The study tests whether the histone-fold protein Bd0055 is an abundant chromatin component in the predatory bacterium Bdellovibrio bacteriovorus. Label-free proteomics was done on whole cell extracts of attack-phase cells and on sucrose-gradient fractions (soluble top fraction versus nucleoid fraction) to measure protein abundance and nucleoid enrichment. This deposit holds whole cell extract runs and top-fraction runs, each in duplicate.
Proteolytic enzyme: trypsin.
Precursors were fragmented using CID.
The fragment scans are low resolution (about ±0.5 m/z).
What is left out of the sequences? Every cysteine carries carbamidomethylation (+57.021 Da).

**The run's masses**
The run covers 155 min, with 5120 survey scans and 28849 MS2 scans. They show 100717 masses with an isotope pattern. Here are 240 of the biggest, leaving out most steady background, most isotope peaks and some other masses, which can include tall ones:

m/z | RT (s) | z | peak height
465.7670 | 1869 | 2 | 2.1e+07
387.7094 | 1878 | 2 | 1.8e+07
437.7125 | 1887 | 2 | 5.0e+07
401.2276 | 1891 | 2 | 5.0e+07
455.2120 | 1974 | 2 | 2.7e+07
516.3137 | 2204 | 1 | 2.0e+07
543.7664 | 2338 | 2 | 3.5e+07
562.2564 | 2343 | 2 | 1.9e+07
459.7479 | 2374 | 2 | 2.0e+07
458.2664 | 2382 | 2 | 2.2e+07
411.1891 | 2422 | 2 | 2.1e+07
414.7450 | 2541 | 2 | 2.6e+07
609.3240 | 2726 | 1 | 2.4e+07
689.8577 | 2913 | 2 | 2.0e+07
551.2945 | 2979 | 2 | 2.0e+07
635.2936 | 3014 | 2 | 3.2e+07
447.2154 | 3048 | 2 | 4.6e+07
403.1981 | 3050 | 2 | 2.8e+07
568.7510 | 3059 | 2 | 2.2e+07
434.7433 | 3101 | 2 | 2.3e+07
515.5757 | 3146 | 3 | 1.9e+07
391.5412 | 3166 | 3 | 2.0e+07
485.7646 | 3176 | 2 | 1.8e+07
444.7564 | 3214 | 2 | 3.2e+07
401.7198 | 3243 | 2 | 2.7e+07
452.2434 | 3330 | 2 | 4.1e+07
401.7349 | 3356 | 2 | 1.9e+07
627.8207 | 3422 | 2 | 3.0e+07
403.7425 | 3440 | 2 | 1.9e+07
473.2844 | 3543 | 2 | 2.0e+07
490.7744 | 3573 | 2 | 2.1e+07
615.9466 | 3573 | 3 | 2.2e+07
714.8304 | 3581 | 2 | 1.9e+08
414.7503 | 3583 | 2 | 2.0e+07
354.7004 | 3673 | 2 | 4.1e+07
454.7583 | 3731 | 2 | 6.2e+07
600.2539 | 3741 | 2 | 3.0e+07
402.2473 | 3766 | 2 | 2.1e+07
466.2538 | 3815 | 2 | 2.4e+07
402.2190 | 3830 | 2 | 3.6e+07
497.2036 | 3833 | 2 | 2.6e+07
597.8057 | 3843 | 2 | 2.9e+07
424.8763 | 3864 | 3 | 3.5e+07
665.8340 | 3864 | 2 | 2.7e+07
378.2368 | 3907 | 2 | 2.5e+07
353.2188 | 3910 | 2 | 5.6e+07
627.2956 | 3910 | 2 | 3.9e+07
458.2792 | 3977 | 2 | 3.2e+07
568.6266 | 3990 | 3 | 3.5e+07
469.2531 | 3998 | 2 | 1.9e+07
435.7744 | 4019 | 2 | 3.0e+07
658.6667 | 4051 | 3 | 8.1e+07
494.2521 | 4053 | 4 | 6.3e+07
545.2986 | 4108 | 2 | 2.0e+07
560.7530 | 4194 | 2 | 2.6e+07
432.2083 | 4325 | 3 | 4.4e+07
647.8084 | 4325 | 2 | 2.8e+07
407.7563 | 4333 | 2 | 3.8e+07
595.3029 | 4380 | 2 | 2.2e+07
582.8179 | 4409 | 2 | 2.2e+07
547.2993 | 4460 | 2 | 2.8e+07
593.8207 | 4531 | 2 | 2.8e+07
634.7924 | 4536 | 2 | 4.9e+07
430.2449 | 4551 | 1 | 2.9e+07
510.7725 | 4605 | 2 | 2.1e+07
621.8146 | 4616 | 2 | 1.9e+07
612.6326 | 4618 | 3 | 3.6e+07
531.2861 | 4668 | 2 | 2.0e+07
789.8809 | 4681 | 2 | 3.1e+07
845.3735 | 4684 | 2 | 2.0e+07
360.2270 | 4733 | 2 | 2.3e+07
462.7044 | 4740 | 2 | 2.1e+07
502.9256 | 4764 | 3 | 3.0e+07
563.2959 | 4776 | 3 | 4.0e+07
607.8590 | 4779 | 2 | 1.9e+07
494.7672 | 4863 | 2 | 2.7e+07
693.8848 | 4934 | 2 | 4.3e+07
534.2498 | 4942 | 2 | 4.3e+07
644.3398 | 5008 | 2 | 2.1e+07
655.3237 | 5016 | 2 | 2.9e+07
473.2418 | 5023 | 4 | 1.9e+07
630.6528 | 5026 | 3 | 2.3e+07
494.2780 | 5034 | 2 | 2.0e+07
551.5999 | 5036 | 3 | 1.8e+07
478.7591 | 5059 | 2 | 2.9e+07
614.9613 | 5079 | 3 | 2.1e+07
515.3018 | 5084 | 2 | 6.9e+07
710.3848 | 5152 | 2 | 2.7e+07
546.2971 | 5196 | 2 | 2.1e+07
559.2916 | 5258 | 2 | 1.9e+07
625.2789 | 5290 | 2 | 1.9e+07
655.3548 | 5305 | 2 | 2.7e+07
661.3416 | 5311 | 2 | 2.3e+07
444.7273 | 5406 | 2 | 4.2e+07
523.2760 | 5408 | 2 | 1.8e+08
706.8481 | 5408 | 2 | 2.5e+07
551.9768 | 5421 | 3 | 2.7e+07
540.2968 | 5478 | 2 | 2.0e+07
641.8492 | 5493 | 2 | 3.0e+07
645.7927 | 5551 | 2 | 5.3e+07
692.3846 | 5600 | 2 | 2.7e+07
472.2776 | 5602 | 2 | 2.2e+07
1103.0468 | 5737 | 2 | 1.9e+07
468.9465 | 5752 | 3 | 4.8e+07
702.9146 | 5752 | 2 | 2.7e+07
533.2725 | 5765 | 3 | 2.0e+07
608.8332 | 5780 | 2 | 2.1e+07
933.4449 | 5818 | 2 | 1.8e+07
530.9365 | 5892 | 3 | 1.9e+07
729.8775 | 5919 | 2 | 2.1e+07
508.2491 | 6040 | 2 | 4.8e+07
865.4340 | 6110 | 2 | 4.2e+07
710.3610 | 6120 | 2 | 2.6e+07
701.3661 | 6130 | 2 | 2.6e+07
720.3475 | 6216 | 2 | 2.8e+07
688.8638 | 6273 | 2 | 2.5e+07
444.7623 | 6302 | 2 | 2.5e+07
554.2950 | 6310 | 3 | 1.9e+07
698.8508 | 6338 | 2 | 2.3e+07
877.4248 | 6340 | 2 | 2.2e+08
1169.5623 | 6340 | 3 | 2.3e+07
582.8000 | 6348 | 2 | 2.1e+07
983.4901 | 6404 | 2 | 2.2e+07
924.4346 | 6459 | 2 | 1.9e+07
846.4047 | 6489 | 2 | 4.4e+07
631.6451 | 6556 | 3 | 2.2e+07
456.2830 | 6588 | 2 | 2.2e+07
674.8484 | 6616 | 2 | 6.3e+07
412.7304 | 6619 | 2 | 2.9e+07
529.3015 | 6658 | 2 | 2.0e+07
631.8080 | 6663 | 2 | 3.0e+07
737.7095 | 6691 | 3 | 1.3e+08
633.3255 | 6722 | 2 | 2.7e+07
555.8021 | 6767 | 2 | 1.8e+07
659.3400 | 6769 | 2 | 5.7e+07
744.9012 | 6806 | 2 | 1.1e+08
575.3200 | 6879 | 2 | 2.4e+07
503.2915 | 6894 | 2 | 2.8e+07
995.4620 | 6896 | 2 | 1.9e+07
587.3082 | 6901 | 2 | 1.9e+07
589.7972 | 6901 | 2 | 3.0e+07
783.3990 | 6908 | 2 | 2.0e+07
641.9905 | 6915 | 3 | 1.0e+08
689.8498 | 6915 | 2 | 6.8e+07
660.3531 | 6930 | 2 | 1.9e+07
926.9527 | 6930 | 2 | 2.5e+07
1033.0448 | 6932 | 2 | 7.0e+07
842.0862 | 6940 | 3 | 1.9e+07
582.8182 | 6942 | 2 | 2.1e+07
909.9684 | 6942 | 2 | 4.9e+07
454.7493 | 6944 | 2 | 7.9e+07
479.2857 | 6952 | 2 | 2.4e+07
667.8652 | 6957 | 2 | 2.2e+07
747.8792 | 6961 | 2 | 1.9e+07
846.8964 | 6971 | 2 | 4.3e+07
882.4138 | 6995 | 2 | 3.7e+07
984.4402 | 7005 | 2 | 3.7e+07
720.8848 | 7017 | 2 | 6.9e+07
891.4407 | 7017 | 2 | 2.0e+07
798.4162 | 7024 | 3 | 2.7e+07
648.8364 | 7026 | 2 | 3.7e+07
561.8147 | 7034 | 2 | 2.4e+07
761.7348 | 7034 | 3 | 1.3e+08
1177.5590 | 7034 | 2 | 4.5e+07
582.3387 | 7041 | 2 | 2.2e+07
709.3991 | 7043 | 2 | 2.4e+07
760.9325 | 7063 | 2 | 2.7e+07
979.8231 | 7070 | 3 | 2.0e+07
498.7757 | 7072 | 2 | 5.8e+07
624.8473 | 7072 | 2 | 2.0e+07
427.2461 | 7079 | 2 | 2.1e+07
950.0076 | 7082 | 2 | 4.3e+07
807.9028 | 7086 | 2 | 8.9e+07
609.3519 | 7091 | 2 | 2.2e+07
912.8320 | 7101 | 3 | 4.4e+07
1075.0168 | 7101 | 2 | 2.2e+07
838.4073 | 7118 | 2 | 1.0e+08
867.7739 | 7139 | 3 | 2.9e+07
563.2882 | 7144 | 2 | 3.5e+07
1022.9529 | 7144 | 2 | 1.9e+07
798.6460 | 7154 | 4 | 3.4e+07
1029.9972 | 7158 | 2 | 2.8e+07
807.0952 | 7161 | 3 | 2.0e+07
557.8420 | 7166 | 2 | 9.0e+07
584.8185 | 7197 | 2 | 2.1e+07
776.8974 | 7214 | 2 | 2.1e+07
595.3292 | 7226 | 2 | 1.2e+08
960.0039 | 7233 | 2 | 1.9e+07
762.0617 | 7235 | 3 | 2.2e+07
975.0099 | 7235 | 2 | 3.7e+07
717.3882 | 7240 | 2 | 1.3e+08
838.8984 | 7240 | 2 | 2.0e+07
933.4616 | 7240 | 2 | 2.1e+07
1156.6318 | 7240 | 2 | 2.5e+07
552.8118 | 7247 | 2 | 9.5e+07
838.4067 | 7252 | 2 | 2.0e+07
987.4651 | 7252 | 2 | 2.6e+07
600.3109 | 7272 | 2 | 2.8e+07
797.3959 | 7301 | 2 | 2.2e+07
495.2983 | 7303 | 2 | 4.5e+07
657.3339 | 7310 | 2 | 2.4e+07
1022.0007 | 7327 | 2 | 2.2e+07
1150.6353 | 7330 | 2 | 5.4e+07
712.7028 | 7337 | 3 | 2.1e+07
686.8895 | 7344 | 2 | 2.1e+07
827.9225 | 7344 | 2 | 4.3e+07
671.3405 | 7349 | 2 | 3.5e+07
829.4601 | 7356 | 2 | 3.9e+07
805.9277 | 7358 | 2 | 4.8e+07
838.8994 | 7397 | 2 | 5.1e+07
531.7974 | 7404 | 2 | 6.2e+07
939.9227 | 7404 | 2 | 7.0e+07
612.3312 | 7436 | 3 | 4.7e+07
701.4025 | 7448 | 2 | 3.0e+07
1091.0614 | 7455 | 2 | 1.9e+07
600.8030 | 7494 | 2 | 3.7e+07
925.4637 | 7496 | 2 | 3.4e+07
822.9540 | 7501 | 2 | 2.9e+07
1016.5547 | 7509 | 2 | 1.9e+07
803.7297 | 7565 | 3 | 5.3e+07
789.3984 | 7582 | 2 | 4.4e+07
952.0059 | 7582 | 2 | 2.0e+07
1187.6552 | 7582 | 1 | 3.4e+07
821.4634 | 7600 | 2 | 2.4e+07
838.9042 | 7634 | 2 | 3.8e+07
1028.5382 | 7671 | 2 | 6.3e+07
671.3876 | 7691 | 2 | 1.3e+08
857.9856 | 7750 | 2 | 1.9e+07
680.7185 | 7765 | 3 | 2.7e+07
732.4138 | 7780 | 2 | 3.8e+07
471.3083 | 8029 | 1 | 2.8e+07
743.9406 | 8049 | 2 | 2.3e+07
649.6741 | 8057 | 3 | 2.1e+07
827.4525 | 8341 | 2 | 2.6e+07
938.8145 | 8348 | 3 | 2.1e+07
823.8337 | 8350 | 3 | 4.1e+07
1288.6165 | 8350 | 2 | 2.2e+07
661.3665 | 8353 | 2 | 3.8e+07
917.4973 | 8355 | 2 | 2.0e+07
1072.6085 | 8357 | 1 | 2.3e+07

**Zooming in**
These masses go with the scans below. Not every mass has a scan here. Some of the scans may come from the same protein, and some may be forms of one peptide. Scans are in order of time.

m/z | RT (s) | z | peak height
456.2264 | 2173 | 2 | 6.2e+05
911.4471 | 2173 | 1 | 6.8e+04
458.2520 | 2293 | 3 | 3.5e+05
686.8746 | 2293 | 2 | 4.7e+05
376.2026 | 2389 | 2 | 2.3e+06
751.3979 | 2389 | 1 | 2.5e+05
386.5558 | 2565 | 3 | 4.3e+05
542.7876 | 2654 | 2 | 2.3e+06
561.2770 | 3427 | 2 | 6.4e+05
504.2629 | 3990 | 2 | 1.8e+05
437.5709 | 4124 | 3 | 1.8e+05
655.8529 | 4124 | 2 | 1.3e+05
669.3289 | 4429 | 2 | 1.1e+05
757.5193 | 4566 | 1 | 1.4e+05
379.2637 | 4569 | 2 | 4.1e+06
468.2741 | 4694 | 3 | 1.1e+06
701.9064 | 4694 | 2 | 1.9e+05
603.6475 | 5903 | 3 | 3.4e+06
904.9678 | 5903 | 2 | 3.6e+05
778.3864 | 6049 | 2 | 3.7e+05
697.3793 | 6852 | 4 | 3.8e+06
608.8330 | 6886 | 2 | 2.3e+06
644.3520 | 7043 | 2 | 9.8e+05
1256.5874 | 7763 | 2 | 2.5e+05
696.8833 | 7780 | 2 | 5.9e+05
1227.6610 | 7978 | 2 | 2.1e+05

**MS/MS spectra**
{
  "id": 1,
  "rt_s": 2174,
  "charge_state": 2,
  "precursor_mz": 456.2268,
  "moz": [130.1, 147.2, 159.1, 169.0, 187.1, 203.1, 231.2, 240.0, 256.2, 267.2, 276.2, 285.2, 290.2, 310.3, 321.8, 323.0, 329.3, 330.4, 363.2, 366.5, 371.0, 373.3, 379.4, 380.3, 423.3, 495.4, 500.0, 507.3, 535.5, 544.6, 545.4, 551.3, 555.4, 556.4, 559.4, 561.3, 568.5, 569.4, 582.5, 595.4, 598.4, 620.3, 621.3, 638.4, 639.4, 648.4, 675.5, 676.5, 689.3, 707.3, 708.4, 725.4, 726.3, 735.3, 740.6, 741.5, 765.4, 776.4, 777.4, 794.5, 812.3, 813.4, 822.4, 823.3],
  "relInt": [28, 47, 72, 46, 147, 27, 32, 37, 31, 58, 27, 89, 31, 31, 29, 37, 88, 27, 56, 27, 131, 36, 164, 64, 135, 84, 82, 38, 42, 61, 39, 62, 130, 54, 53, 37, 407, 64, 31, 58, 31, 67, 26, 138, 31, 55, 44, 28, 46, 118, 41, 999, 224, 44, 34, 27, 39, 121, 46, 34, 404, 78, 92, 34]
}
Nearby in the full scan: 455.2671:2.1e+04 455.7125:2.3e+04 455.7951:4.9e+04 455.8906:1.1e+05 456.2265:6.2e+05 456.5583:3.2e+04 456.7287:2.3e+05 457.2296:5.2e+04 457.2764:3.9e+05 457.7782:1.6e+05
Sequence: VSSSQFEK
Conf.: 99%
Alternatives: none in contention
Fragment matches: 147.2 is y(1); 423.3 is y(3); 551.3 is y(4); 638.4 is y(5); 725.4 is y(6); 812.3 is y(7); 187.1 is b(2); 765.4 is b(7); 130.1 is y(1)-NH3; 620.3 is y(5)-H2O; 707.3 is y(6)-H2O; 169.0 is b(2)-H2O; 256.2 is b(3)-H2O; 159.1 is a(2); 639.4 is y(5) isotope; 726.3 is y(6) isotope; 813.4 is y(7) isotope

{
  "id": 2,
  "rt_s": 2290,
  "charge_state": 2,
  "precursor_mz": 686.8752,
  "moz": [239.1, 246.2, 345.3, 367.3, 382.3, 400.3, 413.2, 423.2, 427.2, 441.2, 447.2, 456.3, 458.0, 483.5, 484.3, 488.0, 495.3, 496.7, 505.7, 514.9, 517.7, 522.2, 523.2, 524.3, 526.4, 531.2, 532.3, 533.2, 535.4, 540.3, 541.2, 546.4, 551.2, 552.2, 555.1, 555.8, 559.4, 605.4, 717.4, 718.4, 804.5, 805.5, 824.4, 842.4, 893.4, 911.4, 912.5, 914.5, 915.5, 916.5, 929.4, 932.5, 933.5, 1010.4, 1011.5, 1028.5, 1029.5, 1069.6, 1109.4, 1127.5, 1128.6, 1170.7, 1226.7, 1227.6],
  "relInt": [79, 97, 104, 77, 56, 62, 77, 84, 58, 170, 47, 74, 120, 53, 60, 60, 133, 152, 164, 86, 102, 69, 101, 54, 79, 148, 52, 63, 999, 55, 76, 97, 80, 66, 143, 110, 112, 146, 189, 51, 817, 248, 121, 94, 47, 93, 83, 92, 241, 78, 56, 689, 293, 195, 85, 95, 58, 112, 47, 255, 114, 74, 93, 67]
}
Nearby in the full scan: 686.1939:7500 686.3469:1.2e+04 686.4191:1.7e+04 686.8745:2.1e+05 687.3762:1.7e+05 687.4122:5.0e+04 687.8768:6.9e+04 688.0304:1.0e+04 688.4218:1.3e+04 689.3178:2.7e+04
Sequence: TTTHQSSVSVVVK
Conf.: 99%
Alternatives: none in contention
Fragment matches: 246.2 is y(2); 345.3 is y(3); 531.2 is y(5); 717.4 is y(7); 804.5 is y(8); 932.5 is y(9); 1069.6 is y(10); 535.4 is y(10)++; 1170.7 is y(11); 441.2 is b(4); 842.4 is b(8); 929.4 is b(9); 1028.5 is b(10); 514.9 is b(10)++; 1127.5 is b(11); 1226.7 is b(12); 427.2 is y(4)-NH3; 914.5 is y(9)-H2O; 915.5 is y(9)-NH3; 526.4 is y(10)-H2O++; 423.2 is b(4)-H2O; 551.2 is b(5)-H2O; 824.4 is b(8)-H2O; 911.4 is b(9)-H2O; 1010.4 is b(10)-H2O; 1109.4 is b(11)-H2O; 413.2 is a(4); 541.2 is a(5); 532.3 is y(5) isotope; 718.4 is y(7) isotope; 805.5 is y(8) isotope; 916.5 is y(9)-NH3 isotope; 933.5 is y(9) isotope; 1029.5 is b(10) isotope; 1128.6 is b(11) isotope; 1227.6 is b(12) isotope

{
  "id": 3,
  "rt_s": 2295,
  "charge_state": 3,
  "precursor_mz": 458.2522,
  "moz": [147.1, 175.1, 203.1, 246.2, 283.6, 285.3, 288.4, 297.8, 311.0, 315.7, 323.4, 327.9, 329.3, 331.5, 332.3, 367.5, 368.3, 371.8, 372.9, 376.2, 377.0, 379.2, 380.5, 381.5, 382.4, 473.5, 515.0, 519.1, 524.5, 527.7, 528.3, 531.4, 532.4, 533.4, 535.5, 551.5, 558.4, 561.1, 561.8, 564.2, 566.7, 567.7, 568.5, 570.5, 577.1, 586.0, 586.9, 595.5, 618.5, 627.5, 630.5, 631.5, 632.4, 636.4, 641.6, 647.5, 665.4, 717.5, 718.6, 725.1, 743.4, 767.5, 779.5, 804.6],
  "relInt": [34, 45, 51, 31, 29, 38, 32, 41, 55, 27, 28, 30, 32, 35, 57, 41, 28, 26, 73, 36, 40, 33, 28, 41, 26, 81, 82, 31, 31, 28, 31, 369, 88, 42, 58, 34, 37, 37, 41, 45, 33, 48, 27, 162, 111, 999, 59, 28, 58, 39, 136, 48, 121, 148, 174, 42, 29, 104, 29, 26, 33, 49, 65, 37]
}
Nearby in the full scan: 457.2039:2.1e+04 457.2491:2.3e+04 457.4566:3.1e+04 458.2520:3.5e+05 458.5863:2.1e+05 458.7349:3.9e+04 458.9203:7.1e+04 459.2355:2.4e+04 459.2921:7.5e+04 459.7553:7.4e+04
The same neutral mass as scan 2, in a different charge state and at about the same time. Shared peaks include scan 2's b(10)++, y(2), y(5), y(7) and y(8).
Sequence: TTTHQSSVSVVVK
Conf.: 99%
Alternatives: none in contention
Fragment matches: 147.1 is y(1); 246.2 is y(2); 531.4 is y(5); 630.5 is y(6); 717.5 is y(7); 804.6 is y(8); 586.0 is y(11)++; 636.4 is y(12)++; 203.1 is b(2); 743.4 is b(7); 515.0 is b(10)++; 175.1 is a(2); 577.1 is y(11)-H2O++ or y(11)-NH3++; 532.4 is y(5) isotope; 631.5 is y(6) isotope; 718.6 is y(7) isotope

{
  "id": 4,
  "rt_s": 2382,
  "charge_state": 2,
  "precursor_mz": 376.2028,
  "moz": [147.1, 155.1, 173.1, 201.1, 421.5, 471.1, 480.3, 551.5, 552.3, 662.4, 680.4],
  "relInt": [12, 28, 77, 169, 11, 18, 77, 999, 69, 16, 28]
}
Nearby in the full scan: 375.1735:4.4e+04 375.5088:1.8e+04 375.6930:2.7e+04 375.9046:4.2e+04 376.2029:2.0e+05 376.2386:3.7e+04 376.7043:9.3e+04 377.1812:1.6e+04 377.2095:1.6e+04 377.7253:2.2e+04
Sequence: AEALGYK
Conf.: 99%
Alternatives: none in contention
Fragment matches: 147.1 is y(1); 480.3 is y(4); 551.5 is y(5); 680.4 is y(6); 201.1 is b(2); 662.4 is y(6)-H2O; 173.1 is a(2); 552.3 is y(5) isotope

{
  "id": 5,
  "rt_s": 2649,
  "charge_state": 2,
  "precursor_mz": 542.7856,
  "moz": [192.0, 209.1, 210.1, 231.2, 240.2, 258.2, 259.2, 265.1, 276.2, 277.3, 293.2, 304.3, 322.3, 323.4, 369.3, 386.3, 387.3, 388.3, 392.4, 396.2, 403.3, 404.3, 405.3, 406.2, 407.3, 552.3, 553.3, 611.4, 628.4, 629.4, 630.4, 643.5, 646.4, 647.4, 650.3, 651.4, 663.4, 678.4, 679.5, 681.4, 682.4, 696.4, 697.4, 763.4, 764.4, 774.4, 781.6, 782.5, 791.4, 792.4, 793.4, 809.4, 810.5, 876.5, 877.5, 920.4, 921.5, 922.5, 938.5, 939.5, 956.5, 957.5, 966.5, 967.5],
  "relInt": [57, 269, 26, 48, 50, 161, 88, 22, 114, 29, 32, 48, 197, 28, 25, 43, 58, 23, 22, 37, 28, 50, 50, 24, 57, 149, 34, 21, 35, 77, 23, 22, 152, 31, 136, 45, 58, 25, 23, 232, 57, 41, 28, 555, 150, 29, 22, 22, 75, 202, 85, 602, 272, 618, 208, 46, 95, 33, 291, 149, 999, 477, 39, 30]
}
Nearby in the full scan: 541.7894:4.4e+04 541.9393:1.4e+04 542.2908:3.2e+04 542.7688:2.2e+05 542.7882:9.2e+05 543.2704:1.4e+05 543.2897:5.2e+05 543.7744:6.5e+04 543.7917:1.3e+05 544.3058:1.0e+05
Sequence: KFQEIYEK
Conf.: 99%
Alternatives: none in contention
Fragment matches: 552.3 is y(4); 681.4 is y(5); 809.4 is y(6); 956.5 is y(7); 404.3 is b(3); 646.4 is b(5); 938.5 is b(7); 663.4 is y(5)-H2O; 386.3 is b(3)-H2O; 387.3 is b(3)-NH3; 628.4 is b(5)-H2O; 629.4 is b(5)-NH3; 920.4 is b(7)-H2O; 921.5 is b(7)-NH3; 258.2 is b(2)-H2O or y(2)-H2O; 276.2 is y(2) or b(2); 792.4 is b(6)-NH3 or y(6)-NH3; 553.3 is y(4) isotope; 630.4 is b(5)-NH3 isotope; 647.4 is b(5) isotope; 682.4 is y(5) isotope; 810.5 is y(6) isotope; 922.5 is b(7)-NH3 isotope; 957.5 is y(7) isotope

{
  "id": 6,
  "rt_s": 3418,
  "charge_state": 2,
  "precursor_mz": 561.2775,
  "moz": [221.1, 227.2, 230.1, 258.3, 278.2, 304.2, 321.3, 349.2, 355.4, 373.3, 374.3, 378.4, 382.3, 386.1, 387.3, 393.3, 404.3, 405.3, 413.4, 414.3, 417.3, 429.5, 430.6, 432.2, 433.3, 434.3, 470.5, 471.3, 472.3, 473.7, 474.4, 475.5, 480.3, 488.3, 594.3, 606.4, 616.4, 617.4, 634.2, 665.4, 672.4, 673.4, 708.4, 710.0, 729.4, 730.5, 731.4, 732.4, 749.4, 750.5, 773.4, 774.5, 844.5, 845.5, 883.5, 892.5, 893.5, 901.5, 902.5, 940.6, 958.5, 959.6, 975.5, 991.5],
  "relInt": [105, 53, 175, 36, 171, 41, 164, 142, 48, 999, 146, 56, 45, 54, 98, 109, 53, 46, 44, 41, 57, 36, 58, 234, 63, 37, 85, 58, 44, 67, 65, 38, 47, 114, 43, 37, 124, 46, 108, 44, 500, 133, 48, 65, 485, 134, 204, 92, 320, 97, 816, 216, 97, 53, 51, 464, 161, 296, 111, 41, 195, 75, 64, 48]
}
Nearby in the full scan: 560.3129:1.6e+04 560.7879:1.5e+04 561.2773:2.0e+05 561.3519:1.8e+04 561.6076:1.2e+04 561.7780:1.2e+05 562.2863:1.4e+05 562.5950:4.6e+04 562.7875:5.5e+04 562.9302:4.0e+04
Sequence: YGGATLADPEK
Conf.: 99%
Alternatives: none in contention
Fragment matches: 373.3 is y(3); 488.3 is y(4); 672.4 is y(6); 773.4 is y(7); 387.3 is y(7)++; 844.5 is y(8); 901.5 is y(9); 958.5 is y(10); 221.1 is b(2); 278.2 is b(3); 349.2 is b(4); 634.2 is b(7); 749.4 is b(8); 975.5 is b(10); 883.5 is y(9)-H2O; 940.6 is y(10)-H2O; 432.2 is b(5)-H2O; 616.4 is b(7)-H2O; 731.4 is b(8)-H2O; 321.3 is a(4); 606.4 is a(7); 374.3 is y(3) isotope; 433.3 is b(5)-H2O isotope; 617.4 is b(7)-H2O isotope; 673.4 is y(6) isotope; 732.4 is b(8)-H2O isotope; 750.5 is b(8) isotope; 774.5 is y(7) isotope; 845.5 is y(8) isotope; 902.5 is y(9) isotope; 959.6 is y(10) isotope

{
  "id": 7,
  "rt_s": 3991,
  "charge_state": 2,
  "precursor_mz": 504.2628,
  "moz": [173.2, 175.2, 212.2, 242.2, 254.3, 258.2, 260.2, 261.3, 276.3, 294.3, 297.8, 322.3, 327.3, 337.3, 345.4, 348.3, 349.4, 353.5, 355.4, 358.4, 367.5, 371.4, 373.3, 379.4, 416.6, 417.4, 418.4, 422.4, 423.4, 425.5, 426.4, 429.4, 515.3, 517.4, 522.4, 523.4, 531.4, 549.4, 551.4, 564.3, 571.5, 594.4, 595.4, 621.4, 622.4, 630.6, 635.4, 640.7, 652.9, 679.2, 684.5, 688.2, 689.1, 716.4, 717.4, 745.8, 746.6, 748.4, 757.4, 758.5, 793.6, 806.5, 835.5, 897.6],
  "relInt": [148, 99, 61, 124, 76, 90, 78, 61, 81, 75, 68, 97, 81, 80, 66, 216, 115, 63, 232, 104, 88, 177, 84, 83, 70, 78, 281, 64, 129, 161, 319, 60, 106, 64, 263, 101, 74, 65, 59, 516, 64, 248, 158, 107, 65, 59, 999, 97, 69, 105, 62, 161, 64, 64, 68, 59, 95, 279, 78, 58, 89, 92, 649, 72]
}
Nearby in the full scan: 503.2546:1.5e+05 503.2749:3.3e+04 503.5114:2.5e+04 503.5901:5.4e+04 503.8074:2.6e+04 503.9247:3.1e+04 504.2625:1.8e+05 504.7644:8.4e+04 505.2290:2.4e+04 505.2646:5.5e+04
Sequence: TASLAELM[Oxidation]R
Conf.: 90%
Alternatives: none in contention
Fragment matches: 175.2 is y(1); 322.3 is y(2); 564.3 is y(4); 635.4 is y(5); 748.4 is y(6); 835.5 is y(7); 418.4 is y(7)++; 173.2 is b(2); 260.2 is b(3); 373.3 is b(4); 242.2 is b(3)-H2O; 355.4 is b(4)-H2O; 345.4 is a(4)

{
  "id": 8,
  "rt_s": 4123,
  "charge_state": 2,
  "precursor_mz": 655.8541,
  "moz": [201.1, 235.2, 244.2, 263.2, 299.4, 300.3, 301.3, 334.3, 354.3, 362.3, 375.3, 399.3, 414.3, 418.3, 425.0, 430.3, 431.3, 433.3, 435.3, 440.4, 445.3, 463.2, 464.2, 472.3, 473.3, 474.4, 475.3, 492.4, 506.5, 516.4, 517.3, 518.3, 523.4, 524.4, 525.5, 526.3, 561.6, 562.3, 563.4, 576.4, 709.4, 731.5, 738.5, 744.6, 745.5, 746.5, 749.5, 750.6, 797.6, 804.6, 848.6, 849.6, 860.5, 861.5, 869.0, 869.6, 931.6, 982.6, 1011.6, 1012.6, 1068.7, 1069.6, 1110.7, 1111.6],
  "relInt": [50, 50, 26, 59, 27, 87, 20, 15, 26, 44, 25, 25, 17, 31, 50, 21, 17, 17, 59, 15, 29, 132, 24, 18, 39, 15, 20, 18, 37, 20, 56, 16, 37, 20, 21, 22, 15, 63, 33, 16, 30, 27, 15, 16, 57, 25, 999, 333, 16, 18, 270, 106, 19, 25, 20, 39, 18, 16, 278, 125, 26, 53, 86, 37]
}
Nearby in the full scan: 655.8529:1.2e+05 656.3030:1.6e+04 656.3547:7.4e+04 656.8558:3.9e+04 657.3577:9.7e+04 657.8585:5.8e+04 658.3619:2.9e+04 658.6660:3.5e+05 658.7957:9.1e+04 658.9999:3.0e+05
Sequence: AEVYVPETFKK
Conf.: 99%
Alternatives: none in contention
Fragment matches: 523.4 is y(4); 749.5 is y(6); 375.3 is y(6)++; 848.6 is y(7); 1011.6 is y(8); 1110.7 is y(9); 201.1 is b(2); 300.3 is b(3); 463.2 is b(4); 562.3 is b(5); 731.5 is y(6)-H2O; 445.3 is b(4)-H2O; 435.3 is a(4); 861.5 is a(8); 464.2 is b(4) isotope; 750.6 is y(6) isotope; 849.6 is y(7) isotope; 1012.6 is y(8) isotope; 1111.6 is y(9) isotope

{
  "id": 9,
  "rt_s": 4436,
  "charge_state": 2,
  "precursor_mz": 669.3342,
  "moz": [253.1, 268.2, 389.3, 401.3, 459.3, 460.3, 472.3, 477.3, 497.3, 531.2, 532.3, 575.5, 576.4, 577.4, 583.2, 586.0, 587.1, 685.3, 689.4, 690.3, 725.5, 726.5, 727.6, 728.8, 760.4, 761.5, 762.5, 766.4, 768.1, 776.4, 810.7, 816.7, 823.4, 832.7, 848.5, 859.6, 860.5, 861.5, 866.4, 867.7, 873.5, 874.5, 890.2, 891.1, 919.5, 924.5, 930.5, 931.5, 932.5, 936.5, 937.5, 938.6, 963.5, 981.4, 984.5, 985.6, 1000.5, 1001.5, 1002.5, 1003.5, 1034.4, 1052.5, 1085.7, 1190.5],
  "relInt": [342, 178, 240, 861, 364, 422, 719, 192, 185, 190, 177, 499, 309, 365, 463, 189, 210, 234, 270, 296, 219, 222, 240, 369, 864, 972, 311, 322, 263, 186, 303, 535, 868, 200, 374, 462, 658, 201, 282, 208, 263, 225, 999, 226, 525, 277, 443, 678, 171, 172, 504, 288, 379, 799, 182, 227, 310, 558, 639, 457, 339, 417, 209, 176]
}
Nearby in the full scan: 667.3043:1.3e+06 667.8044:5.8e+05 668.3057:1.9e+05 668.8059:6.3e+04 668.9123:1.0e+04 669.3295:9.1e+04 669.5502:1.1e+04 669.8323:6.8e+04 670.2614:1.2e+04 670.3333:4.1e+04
Sequence: ATIAGTGMYAPER
Conf.: 99%
Alternatives: none in contention
Fragment matches: 401.3 is y(3); 472.3 is y(4); 766.4 is y(6); 823.4 is y(7); 924.5 is y(8); 981.4 is y(9); 1052.5 is y(10); 866.4 is b(9); 937.5 is b(10); 268.2 is b(3)-H2O; 497.3 is b(6)-H2O; 685.3 is b(8)-H2O; 848.5 is b(9)-H2O; 919.5 is b(10)-H2O; 938.6 is b(10) isotope

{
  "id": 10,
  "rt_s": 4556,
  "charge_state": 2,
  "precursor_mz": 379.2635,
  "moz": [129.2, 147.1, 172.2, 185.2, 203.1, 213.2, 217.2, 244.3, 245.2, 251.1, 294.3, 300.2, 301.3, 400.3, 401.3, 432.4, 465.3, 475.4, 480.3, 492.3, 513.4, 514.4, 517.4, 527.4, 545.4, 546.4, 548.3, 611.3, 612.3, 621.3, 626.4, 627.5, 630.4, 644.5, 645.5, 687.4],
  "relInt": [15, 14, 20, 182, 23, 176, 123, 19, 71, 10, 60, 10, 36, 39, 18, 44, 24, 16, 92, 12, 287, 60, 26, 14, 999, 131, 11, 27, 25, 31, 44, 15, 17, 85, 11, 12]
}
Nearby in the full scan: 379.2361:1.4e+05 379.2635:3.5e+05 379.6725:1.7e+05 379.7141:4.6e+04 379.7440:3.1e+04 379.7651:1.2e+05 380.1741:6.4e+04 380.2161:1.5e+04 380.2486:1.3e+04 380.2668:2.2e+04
Sequence: IVLTLAK
Conf.: 95%
Alternatives: none in contention
Fragment matches: 147.1 is y(1); 432.4 is y(4); 545.4 is y(5); 644.5 is y(6); 213.2 is b(2); 611.3 is b(6); 626.4 is y(6)-H2O; 185.2 is a(2); 546.4 is y(5) isotope; 645.5 is y(6) isotope

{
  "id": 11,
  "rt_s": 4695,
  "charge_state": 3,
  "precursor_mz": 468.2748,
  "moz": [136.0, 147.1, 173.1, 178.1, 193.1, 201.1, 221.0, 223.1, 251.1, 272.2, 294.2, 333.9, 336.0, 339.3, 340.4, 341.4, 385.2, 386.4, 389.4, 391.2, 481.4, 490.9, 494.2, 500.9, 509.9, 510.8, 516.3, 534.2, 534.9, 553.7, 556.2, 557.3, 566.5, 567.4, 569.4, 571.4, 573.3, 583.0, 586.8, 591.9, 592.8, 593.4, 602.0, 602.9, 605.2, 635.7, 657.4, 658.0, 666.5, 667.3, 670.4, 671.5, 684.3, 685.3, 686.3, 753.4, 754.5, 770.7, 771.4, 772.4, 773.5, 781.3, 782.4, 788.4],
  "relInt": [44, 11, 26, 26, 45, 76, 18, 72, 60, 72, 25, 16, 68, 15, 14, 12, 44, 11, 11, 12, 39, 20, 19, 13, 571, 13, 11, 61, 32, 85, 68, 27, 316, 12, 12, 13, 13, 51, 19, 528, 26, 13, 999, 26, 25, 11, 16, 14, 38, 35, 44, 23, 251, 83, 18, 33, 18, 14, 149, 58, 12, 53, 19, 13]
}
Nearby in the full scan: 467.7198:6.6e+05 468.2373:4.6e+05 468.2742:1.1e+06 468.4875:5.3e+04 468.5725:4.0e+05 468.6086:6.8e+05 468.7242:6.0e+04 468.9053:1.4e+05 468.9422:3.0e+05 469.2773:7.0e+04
Sequence: AEALGYKPLATIR
Conf.: 99%
Alternatives: none in contention
Fragment matches: 670.4 is y(6); 481.4 is y(8)++; 509.9 is y(9)++; 566.5 is y(10)++; 602.0 is y(11)++; 666.5 is y(12)++; 201.1 is b(2); 272.2 is b(3); 385.2 is b(4); 605.2 is b(6); 173.1 is a(2); 136.0 is imm(Y); 386.4 is b(4) isotope; 671.5 is y(6) isotope

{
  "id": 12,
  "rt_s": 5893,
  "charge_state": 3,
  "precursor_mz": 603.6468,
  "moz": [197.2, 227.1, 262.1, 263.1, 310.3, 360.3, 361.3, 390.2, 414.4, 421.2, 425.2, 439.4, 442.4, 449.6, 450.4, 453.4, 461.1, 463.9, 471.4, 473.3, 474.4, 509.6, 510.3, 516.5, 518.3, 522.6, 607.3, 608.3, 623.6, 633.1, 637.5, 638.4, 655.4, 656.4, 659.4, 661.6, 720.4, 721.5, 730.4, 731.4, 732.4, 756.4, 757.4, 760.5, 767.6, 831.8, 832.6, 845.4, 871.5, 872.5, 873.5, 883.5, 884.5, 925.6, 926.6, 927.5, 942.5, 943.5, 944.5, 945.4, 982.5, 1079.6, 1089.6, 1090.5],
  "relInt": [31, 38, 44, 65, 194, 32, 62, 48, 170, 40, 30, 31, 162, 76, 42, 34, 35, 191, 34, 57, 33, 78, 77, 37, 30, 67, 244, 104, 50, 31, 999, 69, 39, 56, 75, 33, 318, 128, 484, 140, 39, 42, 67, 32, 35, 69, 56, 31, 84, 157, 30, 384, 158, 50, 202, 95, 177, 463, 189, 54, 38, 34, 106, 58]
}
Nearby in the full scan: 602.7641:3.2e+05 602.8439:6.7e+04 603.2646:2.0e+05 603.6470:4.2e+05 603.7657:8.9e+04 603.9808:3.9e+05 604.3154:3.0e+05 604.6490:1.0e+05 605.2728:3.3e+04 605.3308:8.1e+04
Sequence: MREEIAPVYLAPEYK
Conf.: 99%
Alternatives: none in contention
Fragment matches: 310.3 is y(2); 439.4 is y(3); 607.3 is y(5); 720.4 is y(6); 883.5 is y(7); 442.4 is y(7)++; 982.5 is y(8); 1079.6 is y(9); 659.4 is b(5); 730.4 is b(6); 414.4 is b(7)++; 926.6 is b(8); 463.9 is b(8)++; 1089.6 is b(9); 637.5 is b(11)++; 421.2 is y(3)-H2O; 608.3 is y(5) isotope; 721.5 is y(6) isotope; 731.4 is b(6) isotope; 884.5 is y(7) isotope; 927.5 is b(8) isotope; 1090.5 is b(9) isotope

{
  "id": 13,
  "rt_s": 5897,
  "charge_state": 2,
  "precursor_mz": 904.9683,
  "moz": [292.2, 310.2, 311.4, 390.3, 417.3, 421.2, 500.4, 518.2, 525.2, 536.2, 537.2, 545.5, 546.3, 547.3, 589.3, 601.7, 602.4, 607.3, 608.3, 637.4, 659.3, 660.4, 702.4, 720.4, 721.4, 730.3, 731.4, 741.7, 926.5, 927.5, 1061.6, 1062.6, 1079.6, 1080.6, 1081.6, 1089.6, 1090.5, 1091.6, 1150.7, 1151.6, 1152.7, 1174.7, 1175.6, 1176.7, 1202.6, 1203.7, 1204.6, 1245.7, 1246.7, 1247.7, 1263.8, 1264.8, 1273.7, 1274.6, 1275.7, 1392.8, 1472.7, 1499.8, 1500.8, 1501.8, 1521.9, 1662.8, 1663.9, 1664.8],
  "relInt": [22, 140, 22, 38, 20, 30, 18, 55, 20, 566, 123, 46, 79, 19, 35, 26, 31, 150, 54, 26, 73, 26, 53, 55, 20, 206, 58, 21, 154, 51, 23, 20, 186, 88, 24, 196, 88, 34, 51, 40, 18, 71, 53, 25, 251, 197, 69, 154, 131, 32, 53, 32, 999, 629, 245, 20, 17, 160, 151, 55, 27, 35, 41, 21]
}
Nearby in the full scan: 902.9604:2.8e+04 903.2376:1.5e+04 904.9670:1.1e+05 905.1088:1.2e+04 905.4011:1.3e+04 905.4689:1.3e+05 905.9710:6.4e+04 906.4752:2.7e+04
Same neutral mass as scan 12, in a different charge state and at about the same time. Recurring here: scan 12's b(6), b(8), b(9), b(11)++, y(2), y(5), y(6) and y(9).
Sequence: MREEIAPVYLAPEYK
Conf.: 99%
Alternatives: none in contention
Fragment matches: 310.2 is y(2); 536.2 is y(4); 607.3 is y(5); 720.4 is y(6); 1079.6 is y(9); 1150.7 is y(10); 1263.8 is y(11); 1392.8 is y(12); 1521.9 is y(13); 417.3 is b(3); 546.3 is b(4); 659.3 is b(5); 730.3 is b(6); 926.5 is b(8); 1089.6 is b(9); 1202.6 is b(10); 1273.7 is b(11); 637.4 is b(11)++; 1499.8 is b(13); 1662.8 is b(14); 292.2 is y(2)-H2O; 421.2 is y(3)-H2O; 589.3 is y(5)-H2O; 1174.7 is a(10); 1245.7 is y(11)-H2O or a(11); 537.2 is y(4) isotope; 547.3 is b(4) isotope; 608.3 is y(5) isotope; 660.4 is b(5) isotope; 721.4 is y(6) isotope; 731.4 is b(6) isotope; 927.5 is b(8) isotope; 1080.6 is y(9) isotope; 1090.5 is b(9) isotope; 1151.6 is y(10) isotope; 1203.7 is b(10) isotope; 1264.8 is y(11) isotope; 1274.6 is b(11) isotope; 1500.8 is b(13) isotope; 1663.9 is b(14) isotope

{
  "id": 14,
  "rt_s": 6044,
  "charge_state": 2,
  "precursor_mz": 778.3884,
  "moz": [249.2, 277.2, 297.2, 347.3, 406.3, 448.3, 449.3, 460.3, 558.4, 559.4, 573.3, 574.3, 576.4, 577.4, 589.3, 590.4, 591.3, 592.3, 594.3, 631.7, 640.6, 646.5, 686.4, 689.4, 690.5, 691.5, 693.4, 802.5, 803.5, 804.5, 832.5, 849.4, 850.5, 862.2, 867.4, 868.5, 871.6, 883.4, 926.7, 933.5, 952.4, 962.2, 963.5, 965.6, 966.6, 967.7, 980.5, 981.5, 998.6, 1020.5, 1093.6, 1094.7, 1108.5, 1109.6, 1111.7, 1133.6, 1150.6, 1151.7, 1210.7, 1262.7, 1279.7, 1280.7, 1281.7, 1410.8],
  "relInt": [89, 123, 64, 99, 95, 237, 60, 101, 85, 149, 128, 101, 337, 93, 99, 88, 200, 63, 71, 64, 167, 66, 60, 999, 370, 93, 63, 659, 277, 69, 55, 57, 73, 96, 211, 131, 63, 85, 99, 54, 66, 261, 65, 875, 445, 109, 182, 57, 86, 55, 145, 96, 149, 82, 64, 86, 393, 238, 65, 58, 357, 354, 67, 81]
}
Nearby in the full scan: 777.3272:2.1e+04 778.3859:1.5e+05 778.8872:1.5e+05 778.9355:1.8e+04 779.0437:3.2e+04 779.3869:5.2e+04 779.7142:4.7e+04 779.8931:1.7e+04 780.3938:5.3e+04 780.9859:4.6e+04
Sequence: FEEGQYILQTAEK
Conf.: 99%
Alternatives: none in contention
Fragment matches: 347.3 is y(3); 448.3 is y(4); 576.4 is y(5); 689.4 is y(6); 802.5 is y(7); 965.6 is y(8); 1093.6 is y(9); 1150.6 is y(10); 1279.7 is y(11); 640.6 is y(11)++; 277.2 is b(2); 406.3 is b(3); 591.3 is b(5); 867.4 is b(7); 980.5 is b(8); 1108.5 is b(9); 558.4 is y(5)-H2O; 559.4 is y(5)-NH3; 1133.6 is y(10)-NH3; 573.3 is b(5)-H2O; 849.4 is b(7)-H2O; 850.5 is b(7)-NH3; 963.5 is b(8)-NH3; 249.2 is a(2); 449.3 is y(4) isotope; 577.4 is y(5) isotope; 592.3 is b(5) isotope; 690.5 is y(6) isotope; 803.5 is y(7) isotope; 868.5 is b(7) isotope; 966.6 is y(8) isotope; 981.5 is b(8) isotope; 1094.7 is y(9) isotope; 1109.6 is b(9) isotope; 1151.7 is y(10) isotope

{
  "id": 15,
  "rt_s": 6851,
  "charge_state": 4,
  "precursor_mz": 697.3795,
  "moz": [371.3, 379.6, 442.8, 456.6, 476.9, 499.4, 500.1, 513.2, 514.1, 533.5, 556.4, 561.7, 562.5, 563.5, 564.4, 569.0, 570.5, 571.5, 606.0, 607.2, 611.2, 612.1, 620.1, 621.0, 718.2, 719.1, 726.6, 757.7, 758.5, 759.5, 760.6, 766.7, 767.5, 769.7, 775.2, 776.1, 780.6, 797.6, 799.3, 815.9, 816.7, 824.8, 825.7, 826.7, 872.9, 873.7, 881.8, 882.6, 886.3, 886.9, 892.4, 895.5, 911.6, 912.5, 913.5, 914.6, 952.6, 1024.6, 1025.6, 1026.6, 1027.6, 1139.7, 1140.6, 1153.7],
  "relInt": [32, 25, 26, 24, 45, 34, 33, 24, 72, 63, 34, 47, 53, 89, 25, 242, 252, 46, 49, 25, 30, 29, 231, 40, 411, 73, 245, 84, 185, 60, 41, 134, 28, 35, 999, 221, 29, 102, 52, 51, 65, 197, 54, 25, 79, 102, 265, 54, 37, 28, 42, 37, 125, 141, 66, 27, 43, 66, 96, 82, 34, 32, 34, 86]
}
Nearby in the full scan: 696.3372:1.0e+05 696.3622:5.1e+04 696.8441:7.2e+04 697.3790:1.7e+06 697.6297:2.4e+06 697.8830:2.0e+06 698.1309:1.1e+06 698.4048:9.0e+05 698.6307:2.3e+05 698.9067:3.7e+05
Sequence: IGEIRDDILNVNGGAIALGHPVGATGTR
Conf.: 99%
Alternatives: none in contention
Fragment matches: 562.5 is y(6); 758.5 is y(8); 952.6 is y(10); 569.0 is y(12)++; 718.2 is y(16)++; 775.2 is y(17)++; 824.8 is y(18)++; 881.8 is y(19)++; 799.3 is b(7); 912.5 is b(8); 1025.6 is b(9); 1139.7 is b(10); 570.5 is b(10)++; 759.5 is y(8) isotope; 913.5 is b(8) isotope

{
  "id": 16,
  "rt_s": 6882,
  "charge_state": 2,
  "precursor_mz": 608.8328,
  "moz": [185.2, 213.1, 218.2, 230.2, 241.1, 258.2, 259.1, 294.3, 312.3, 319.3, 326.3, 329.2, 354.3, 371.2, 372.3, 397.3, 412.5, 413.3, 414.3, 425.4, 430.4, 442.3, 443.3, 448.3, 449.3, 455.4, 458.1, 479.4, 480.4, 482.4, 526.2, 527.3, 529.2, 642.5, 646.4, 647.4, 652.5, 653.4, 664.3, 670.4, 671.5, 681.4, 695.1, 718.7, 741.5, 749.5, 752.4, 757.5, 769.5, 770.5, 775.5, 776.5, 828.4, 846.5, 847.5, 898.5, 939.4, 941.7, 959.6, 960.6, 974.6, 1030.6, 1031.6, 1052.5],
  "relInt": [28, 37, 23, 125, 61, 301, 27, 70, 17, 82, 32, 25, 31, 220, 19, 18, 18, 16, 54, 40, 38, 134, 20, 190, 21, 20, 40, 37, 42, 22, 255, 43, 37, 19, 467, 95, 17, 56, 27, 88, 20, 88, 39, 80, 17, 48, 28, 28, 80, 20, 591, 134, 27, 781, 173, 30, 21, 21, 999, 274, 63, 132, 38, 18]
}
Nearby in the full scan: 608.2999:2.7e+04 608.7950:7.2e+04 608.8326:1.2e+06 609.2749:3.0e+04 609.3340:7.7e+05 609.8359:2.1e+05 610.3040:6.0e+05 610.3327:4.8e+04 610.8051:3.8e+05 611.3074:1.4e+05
Sequence: WALAEVVETAK
Conf.: 99%
Alternatives: none in contention
Fragment matches: 218.2 is y(2); 319.3 is y(3); 448.3 is y(4); 646.4 is y(6); 775.5 is y(7); 846.5 is y(8); 959.6 is y(9); 480.4 is y(9)++; 1030.6 is y(10); 258.2 is b(2); 371.2 is b(3); 442.3 is b(4); 670.4 is b(6); 769.5 is b(7); 898.5 is b(8); 529.2 is y(5)-H2O; 757.5 is y(7)-H2O; 828.4 is y(8)-H2O; 354.3 is b(3)-NH3; 230.2 is a(2); 414.3 is a(4); 372.3 is b(3) isotope; 443.3 is b(4) isotope; 449.3 is y(4) isotope; 647.4 is y(6) isotope; 671.5 is b(6) isotope; 770.5 is b(7) isotope; 776.5 is y(7) isotope; 847.5 is y(8) isotope; 960.6 is y(9) isotope; 1031.6 is y(10) isotope

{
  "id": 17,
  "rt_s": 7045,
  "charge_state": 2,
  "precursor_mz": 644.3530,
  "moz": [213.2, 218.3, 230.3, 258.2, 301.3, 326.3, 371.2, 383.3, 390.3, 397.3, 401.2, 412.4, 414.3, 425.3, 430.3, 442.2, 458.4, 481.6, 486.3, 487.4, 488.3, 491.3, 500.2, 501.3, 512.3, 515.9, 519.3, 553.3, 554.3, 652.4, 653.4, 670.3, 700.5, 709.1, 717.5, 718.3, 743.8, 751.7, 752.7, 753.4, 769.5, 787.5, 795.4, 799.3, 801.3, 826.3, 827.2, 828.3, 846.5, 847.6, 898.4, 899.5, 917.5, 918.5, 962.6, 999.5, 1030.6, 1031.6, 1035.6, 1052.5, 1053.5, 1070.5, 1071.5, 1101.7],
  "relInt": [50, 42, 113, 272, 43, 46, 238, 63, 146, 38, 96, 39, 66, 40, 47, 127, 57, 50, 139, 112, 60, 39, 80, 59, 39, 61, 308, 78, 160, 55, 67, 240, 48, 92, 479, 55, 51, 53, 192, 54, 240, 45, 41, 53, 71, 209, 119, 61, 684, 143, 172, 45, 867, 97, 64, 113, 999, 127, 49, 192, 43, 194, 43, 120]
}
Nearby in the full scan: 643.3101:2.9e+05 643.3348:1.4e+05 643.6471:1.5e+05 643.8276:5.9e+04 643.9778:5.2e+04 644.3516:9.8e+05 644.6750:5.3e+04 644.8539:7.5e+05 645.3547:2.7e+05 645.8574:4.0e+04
Compared with scan 16, the neutral mass is about 71.04 Da heavier. The peaks in common include scan 16's b(2), b(3), b(4), b(6), b(7) and b(8). Shifted by that mass: scan 16's y(3) to 390.3 (y(4) here), y(4) to 519.3 (y(5) here), y(6) to 717.5 (y(7) here), y(7) to 846.5 (y(8) here), y(8) to 917.5 (y(9) here).
Sequence: WALAEVVETAKA
Conf.: 99%
Alternatives: none in contention
Fragment matches: 218.3 is y(2); 390.3 is y(4); 519.3 is y(5); 717.5 is y(7); 846.5 is y(8); 917.5 is y(9); 1030.6 is y(10); 515.9 is y(10)++; 1101.7 is y(11); 258.2 is b(2); 371.2 is b(3); 442.2 is b(4); 670.3 is b(6); 769.5 is b(7); 898.4 is b(8); 999.5 is b(9); 1070.5 is b(10); 700.5 is y(7)-NH3; 425.3 is b(4)-NH3; 553.3 is b(5)-H2O; 554.3 is b(5)-NH3; 652.4 is b(6)-H2O; 230.3 is a(2); 414.3 is a(4); 718.3 is y(7) isotope; 847.6 is y(8) isotope; 918.5 is y(9) isotope; 1031.6 is y(10) isotope; 1071.5 is b(10) isotope

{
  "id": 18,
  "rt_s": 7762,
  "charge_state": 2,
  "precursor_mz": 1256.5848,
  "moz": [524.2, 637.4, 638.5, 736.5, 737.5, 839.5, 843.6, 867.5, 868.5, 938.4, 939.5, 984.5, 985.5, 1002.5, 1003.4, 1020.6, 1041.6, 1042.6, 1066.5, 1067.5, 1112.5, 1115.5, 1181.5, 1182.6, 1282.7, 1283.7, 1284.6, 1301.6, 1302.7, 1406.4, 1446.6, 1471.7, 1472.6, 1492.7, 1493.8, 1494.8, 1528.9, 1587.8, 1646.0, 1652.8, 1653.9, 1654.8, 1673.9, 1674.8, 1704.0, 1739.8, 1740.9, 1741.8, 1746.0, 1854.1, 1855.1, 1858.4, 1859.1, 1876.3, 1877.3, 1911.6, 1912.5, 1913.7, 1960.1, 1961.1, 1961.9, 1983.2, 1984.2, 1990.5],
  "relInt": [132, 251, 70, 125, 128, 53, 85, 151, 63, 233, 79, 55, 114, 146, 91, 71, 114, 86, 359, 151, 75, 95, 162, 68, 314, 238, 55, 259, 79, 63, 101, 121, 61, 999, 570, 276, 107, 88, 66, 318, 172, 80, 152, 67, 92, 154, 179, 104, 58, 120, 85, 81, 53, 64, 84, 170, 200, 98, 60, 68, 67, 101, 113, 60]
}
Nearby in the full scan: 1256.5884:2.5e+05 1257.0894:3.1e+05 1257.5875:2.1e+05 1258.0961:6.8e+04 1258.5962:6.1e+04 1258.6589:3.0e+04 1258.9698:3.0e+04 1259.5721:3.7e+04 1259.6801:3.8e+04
Sequence: ATGSITAGNSCPITDGAAMVLMMSR
Conf.: 99%
Alternatives: none in contention
Fragment matches: 524.2 is y(4); 637.4 is y(5); 736.5 is y(6); 867.5 is y(7); 938.4 is y(8); 1066.5 is y(10); 1181.5 is y(11); 1282.7 is y(12); 1492.7 is y(14); 1652.8 is y(15); 1739.8 is y(16); 1020.6 is b(11); 1446.6 is b(15); 843.6 is b(10)-NH3; 1002.5 is b(11)-H2O; 638.5 is y(5) isotope; 868.5 is y(7) isotope; 939.5 is y(8) isotope; 1067.5 is y(10) isotope; 1182.6 is y(11) isotope; 1283.7 is y(12) isotope; 1493.8 is y(14) isotope; 1653.9 is y(15) isotope; 1740.9 is y(16) isotope

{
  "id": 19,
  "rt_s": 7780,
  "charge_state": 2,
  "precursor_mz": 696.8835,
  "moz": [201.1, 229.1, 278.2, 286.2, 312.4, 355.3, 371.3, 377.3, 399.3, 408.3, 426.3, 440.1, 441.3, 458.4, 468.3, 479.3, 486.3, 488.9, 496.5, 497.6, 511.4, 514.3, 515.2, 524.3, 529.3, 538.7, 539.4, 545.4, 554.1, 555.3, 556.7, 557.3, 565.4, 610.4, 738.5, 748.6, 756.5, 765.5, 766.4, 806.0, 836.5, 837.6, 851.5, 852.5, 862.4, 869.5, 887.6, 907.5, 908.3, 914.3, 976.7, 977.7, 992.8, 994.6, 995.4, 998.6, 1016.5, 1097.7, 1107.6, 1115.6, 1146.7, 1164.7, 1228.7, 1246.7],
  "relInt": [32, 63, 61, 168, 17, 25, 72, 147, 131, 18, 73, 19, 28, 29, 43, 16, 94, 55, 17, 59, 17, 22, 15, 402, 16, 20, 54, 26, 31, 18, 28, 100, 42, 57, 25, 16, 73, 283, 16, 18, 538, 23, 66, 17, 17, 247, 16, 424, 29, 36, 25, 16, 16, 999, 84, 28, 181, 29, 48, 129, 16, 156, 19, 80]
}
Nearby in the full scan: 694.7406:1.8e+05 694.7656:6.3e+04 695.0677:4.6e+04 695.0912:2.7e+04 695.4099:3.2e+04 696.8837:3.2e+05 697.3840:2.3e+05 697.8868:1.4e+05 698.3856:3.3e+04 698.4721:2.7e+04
Sequence: DLGLSAAQIFVMK
Conf.: 99%
Alternatives: none in contention
Fragment matches: 278.2 is y(2); 377.3 is y(3); 524.3 is y(4); 765.5 is y(6); 836.5 is y(7); 907.5 is y(8); 994.6 is y(9); 1107.6 is y(10); 1164.7 is y(11); 229.1 is b(2); 286.2 is b(3); 399.3 is b(4); 486.3 is b(5); 557.3 is b(6); 756.5 is b(8); 869.5 is b(9); 1016.5 is b(10); 1115.6 is b(11); 1246.7 is b(12); 976.7 is y(9)-H2O; 488.9 is y(9)-H2O++; 545.4 is y(10)-H2O++; 1146.7 is y(11)-H2O; 468.3 is b(5)-H2O; 539.4 is b(6)-H2O; 610.4 is b(7)-H2O; 738.5 is b(8)-H2O; 851.5 is b(9)-H2O; 998.6 is b(10)-H2O; 1097.7 is b(11)-H2O; 1228.7 is b(12)-H2O; 201.1 is a(2); 371.3 is a(4); 458.4 is a(5); 766.4 is y(6) isotope; 837.6 is y(7) isotope; 995.4 is y(9) isotope

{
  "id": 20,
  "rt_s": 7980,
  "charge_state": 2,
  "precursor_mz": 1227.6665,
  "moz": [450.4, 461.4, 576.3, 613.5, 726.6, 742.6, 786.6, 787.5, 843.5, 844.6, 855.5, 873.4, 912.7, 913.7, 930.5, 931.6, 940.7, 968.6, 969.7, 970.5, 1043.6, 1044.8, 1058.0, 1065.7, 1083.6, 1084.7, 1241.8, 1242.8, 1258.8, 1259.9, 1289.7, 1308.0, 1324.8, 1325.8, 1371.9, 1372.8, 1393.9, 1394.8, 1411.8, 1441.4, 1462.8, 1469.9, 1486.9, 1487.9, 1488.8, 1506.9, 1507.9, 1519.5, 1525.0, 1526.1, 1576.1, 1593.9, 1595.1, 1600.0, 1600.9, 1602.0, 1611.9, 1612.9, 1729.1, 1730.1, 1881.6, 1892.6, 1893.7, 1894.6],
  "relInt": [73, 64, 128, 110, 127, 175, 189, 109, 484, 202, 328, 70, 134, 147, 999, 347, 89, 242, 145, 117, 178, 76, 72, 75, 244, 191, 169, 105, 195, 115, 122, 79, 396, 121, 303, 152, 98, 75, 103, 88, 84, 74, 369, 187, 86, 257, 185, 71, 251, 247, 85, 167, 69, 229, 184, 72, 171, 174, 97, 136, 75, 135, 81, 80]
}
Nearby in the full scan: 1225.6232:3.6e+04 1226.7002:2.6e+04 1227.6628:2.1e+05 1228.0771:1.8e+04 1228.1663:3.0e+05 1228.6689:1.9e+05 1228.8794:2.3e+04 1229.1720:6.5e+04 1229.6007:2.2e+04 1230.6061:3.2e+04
Sequence: LPPAALYELDLQSISGPIDNSLK
Conf.: 99%
Alternatives: none in contention
Fragment matches: 461.4 is y(4); 576.3 is y(5); 786.6 is y(7); 843.5 is y(8); 930.5 is y(9); 1043.6 is y(10); 1258.8 is y(12); 1371.9 is y(13); 1486.9 is y(14); 1600.0 is y(15); 450.4 is b(5); 726.6 is b(7); 855.5 is b(8); 968.6 is b(9); 1083.6 is b(10); 1324.8 is b(12); 1411.8 is b(13); 1525.0 is b(14); 1611.9 is b(15); 1241.8 is y(12)-NH3; 1469.9 is y(14)-NH3; 1065.7 is b(10)-H2O; 1393.9 is b(13)-H2O; 1506.9 is b(14)-H2O; 1593.9 is b(15)-H2O; 940.7 is a(9); 787.5 is y(7) isotope; 844.6 is y(8) isotope; 931.6 is y(9) isotope; 969.7 is b(9) isotope; 1044.8 is y(10) isotope; 1084.7 is b(10) isotope; 1242.8 is y(12)-NH3 isotope; 1259.9 is y(12) isotope; 1325.8 is b(12) isotope; 1372.8 is y(13) isotope; 1487.9 is y(14) isotope; 1526.1 is b(14) isotope; 1595.1 is b(15)-H2O isotope; 1600.9 is y(15) isotope; 1612.9 is b(15) isotope

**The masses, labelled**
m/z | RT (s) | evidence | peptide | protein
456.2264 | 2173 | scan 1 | VSSSQFEK | Transcriptional regulator (Q6MN38)
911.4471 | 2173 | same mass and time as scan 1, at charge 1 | VSSSQFEK | Transcriptional regulator (Q6MN38)
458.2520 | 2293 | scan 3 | TTTHQSSVSVVVK | Transcriptional regulator (Q6MN38)
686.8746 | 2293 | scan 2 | TTTHQSSVSVVVK | Transcriptional regulator (Q6MN38)
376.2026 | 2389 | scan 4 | AEALGYK | Acetyl-CoA acyltransferase (Q6MM13)
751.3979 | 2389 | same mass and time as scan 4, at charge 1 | AEALGYK | Acetyl-CoA acyltransferase (Q6MM13)
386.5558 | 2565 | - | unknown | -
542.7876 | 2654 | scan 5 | KFQEIYEK | Acetyl-CoA acyltransferase (Q6MM13)
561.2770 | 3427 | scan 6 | YGGATLADPEK | Aspartokinase (A0A1Z3NBR4)
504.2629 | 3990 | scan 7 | TASLAELM[Oxidation]R | Transcriptional regulator (Q6MN38)
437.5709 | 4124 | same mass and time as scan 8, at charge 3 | AEVYVPETFKK | Adhesin domain-containing protein (Q6MI60)
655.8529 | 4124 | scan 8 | AEVYVPETFKK | Adhesin domain-containing protein (Q6MI60)
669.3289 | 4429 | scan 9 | ATIAGTGMYAPER | fabH
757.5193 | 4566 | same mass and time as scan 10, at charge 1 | IVLTLAK | Acetyl-CoA acyltransferase (Q6MM13)
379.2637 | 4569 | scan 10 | IVLTLAK | Acetyl-CoA acyltransferase (Q6MM13)
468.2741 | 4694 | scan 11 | AEALGYKPLATIR | Acetyl-CoA acyltransferase (Q6MM13)
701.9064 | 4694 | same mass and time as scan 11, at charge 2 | AEALGYKPLATIR | Acetyl-CoA acyltransferase (Q6MM13)
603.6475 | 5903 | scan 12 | MREEIAPVYLAPEYK | Acetyl-CoA acyltransferase (Q6MM13)
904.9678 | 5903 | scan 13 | MREEIAPVYLAPEYK | Acetyl-CoA acyltransferase (Q6MM13)
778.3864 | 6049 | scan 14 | FEEGQYILQTAEK | Adhesin domain-containing protein (Q6MI60)
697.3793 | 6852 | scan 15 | IGEIRDDILNVNGGAIALGHPVGATGTR | Acetyl-CoA acyltransferase (Q6MM13)
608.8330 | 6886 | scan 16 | WALAEVVETAK | rpsQ
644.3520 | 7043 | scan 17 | WALAEVVETAKA | rpsQ
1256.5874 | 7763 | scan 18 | ATGSITAGNSCPITDGAAMVLMMSR | Acetyl-CoA acyltransferase (Q6MM13)
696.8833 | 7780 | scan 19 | DLGLSAAQIFVMK | Transcriptional regulator (Q6MN38)
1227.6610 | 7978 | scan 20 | LPPAALYELDLQSISGPIDNSLK | Adhesin domain-containing protein (Q6MI60)

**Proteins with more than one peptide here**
- Scans 1, 2, 3, 7 and 19: 4 peptides of Transcriptional regulator (Bd1425, Q6MN38). These scans cover residues 13-33, 50-62 and 117-125 of its 148 residues.
- Scans 4, 5, 10, 11, 12, 13, 15 and 18: 7 peptides of Acetyl-CoA acyltransferase (Bd1835, Q6MM13). These scans cover residues 131-138, 232-246, 274-298, 301-313 and 383-417 of its 447 residues.
- Scans 8, 14 and 20: 3 peptides of Adhesin domain-containing protein (Bd3310, Q6MI60). These scans cover residues 95-107, 142-152 and 167-189 of its 220 residues.
- Scans 16 and 17: 2 peptides of Small ribosomal subunit protein uS17 (rpsQ, Q6MJ23). These scans cover residues 78-89 of its 89 residues.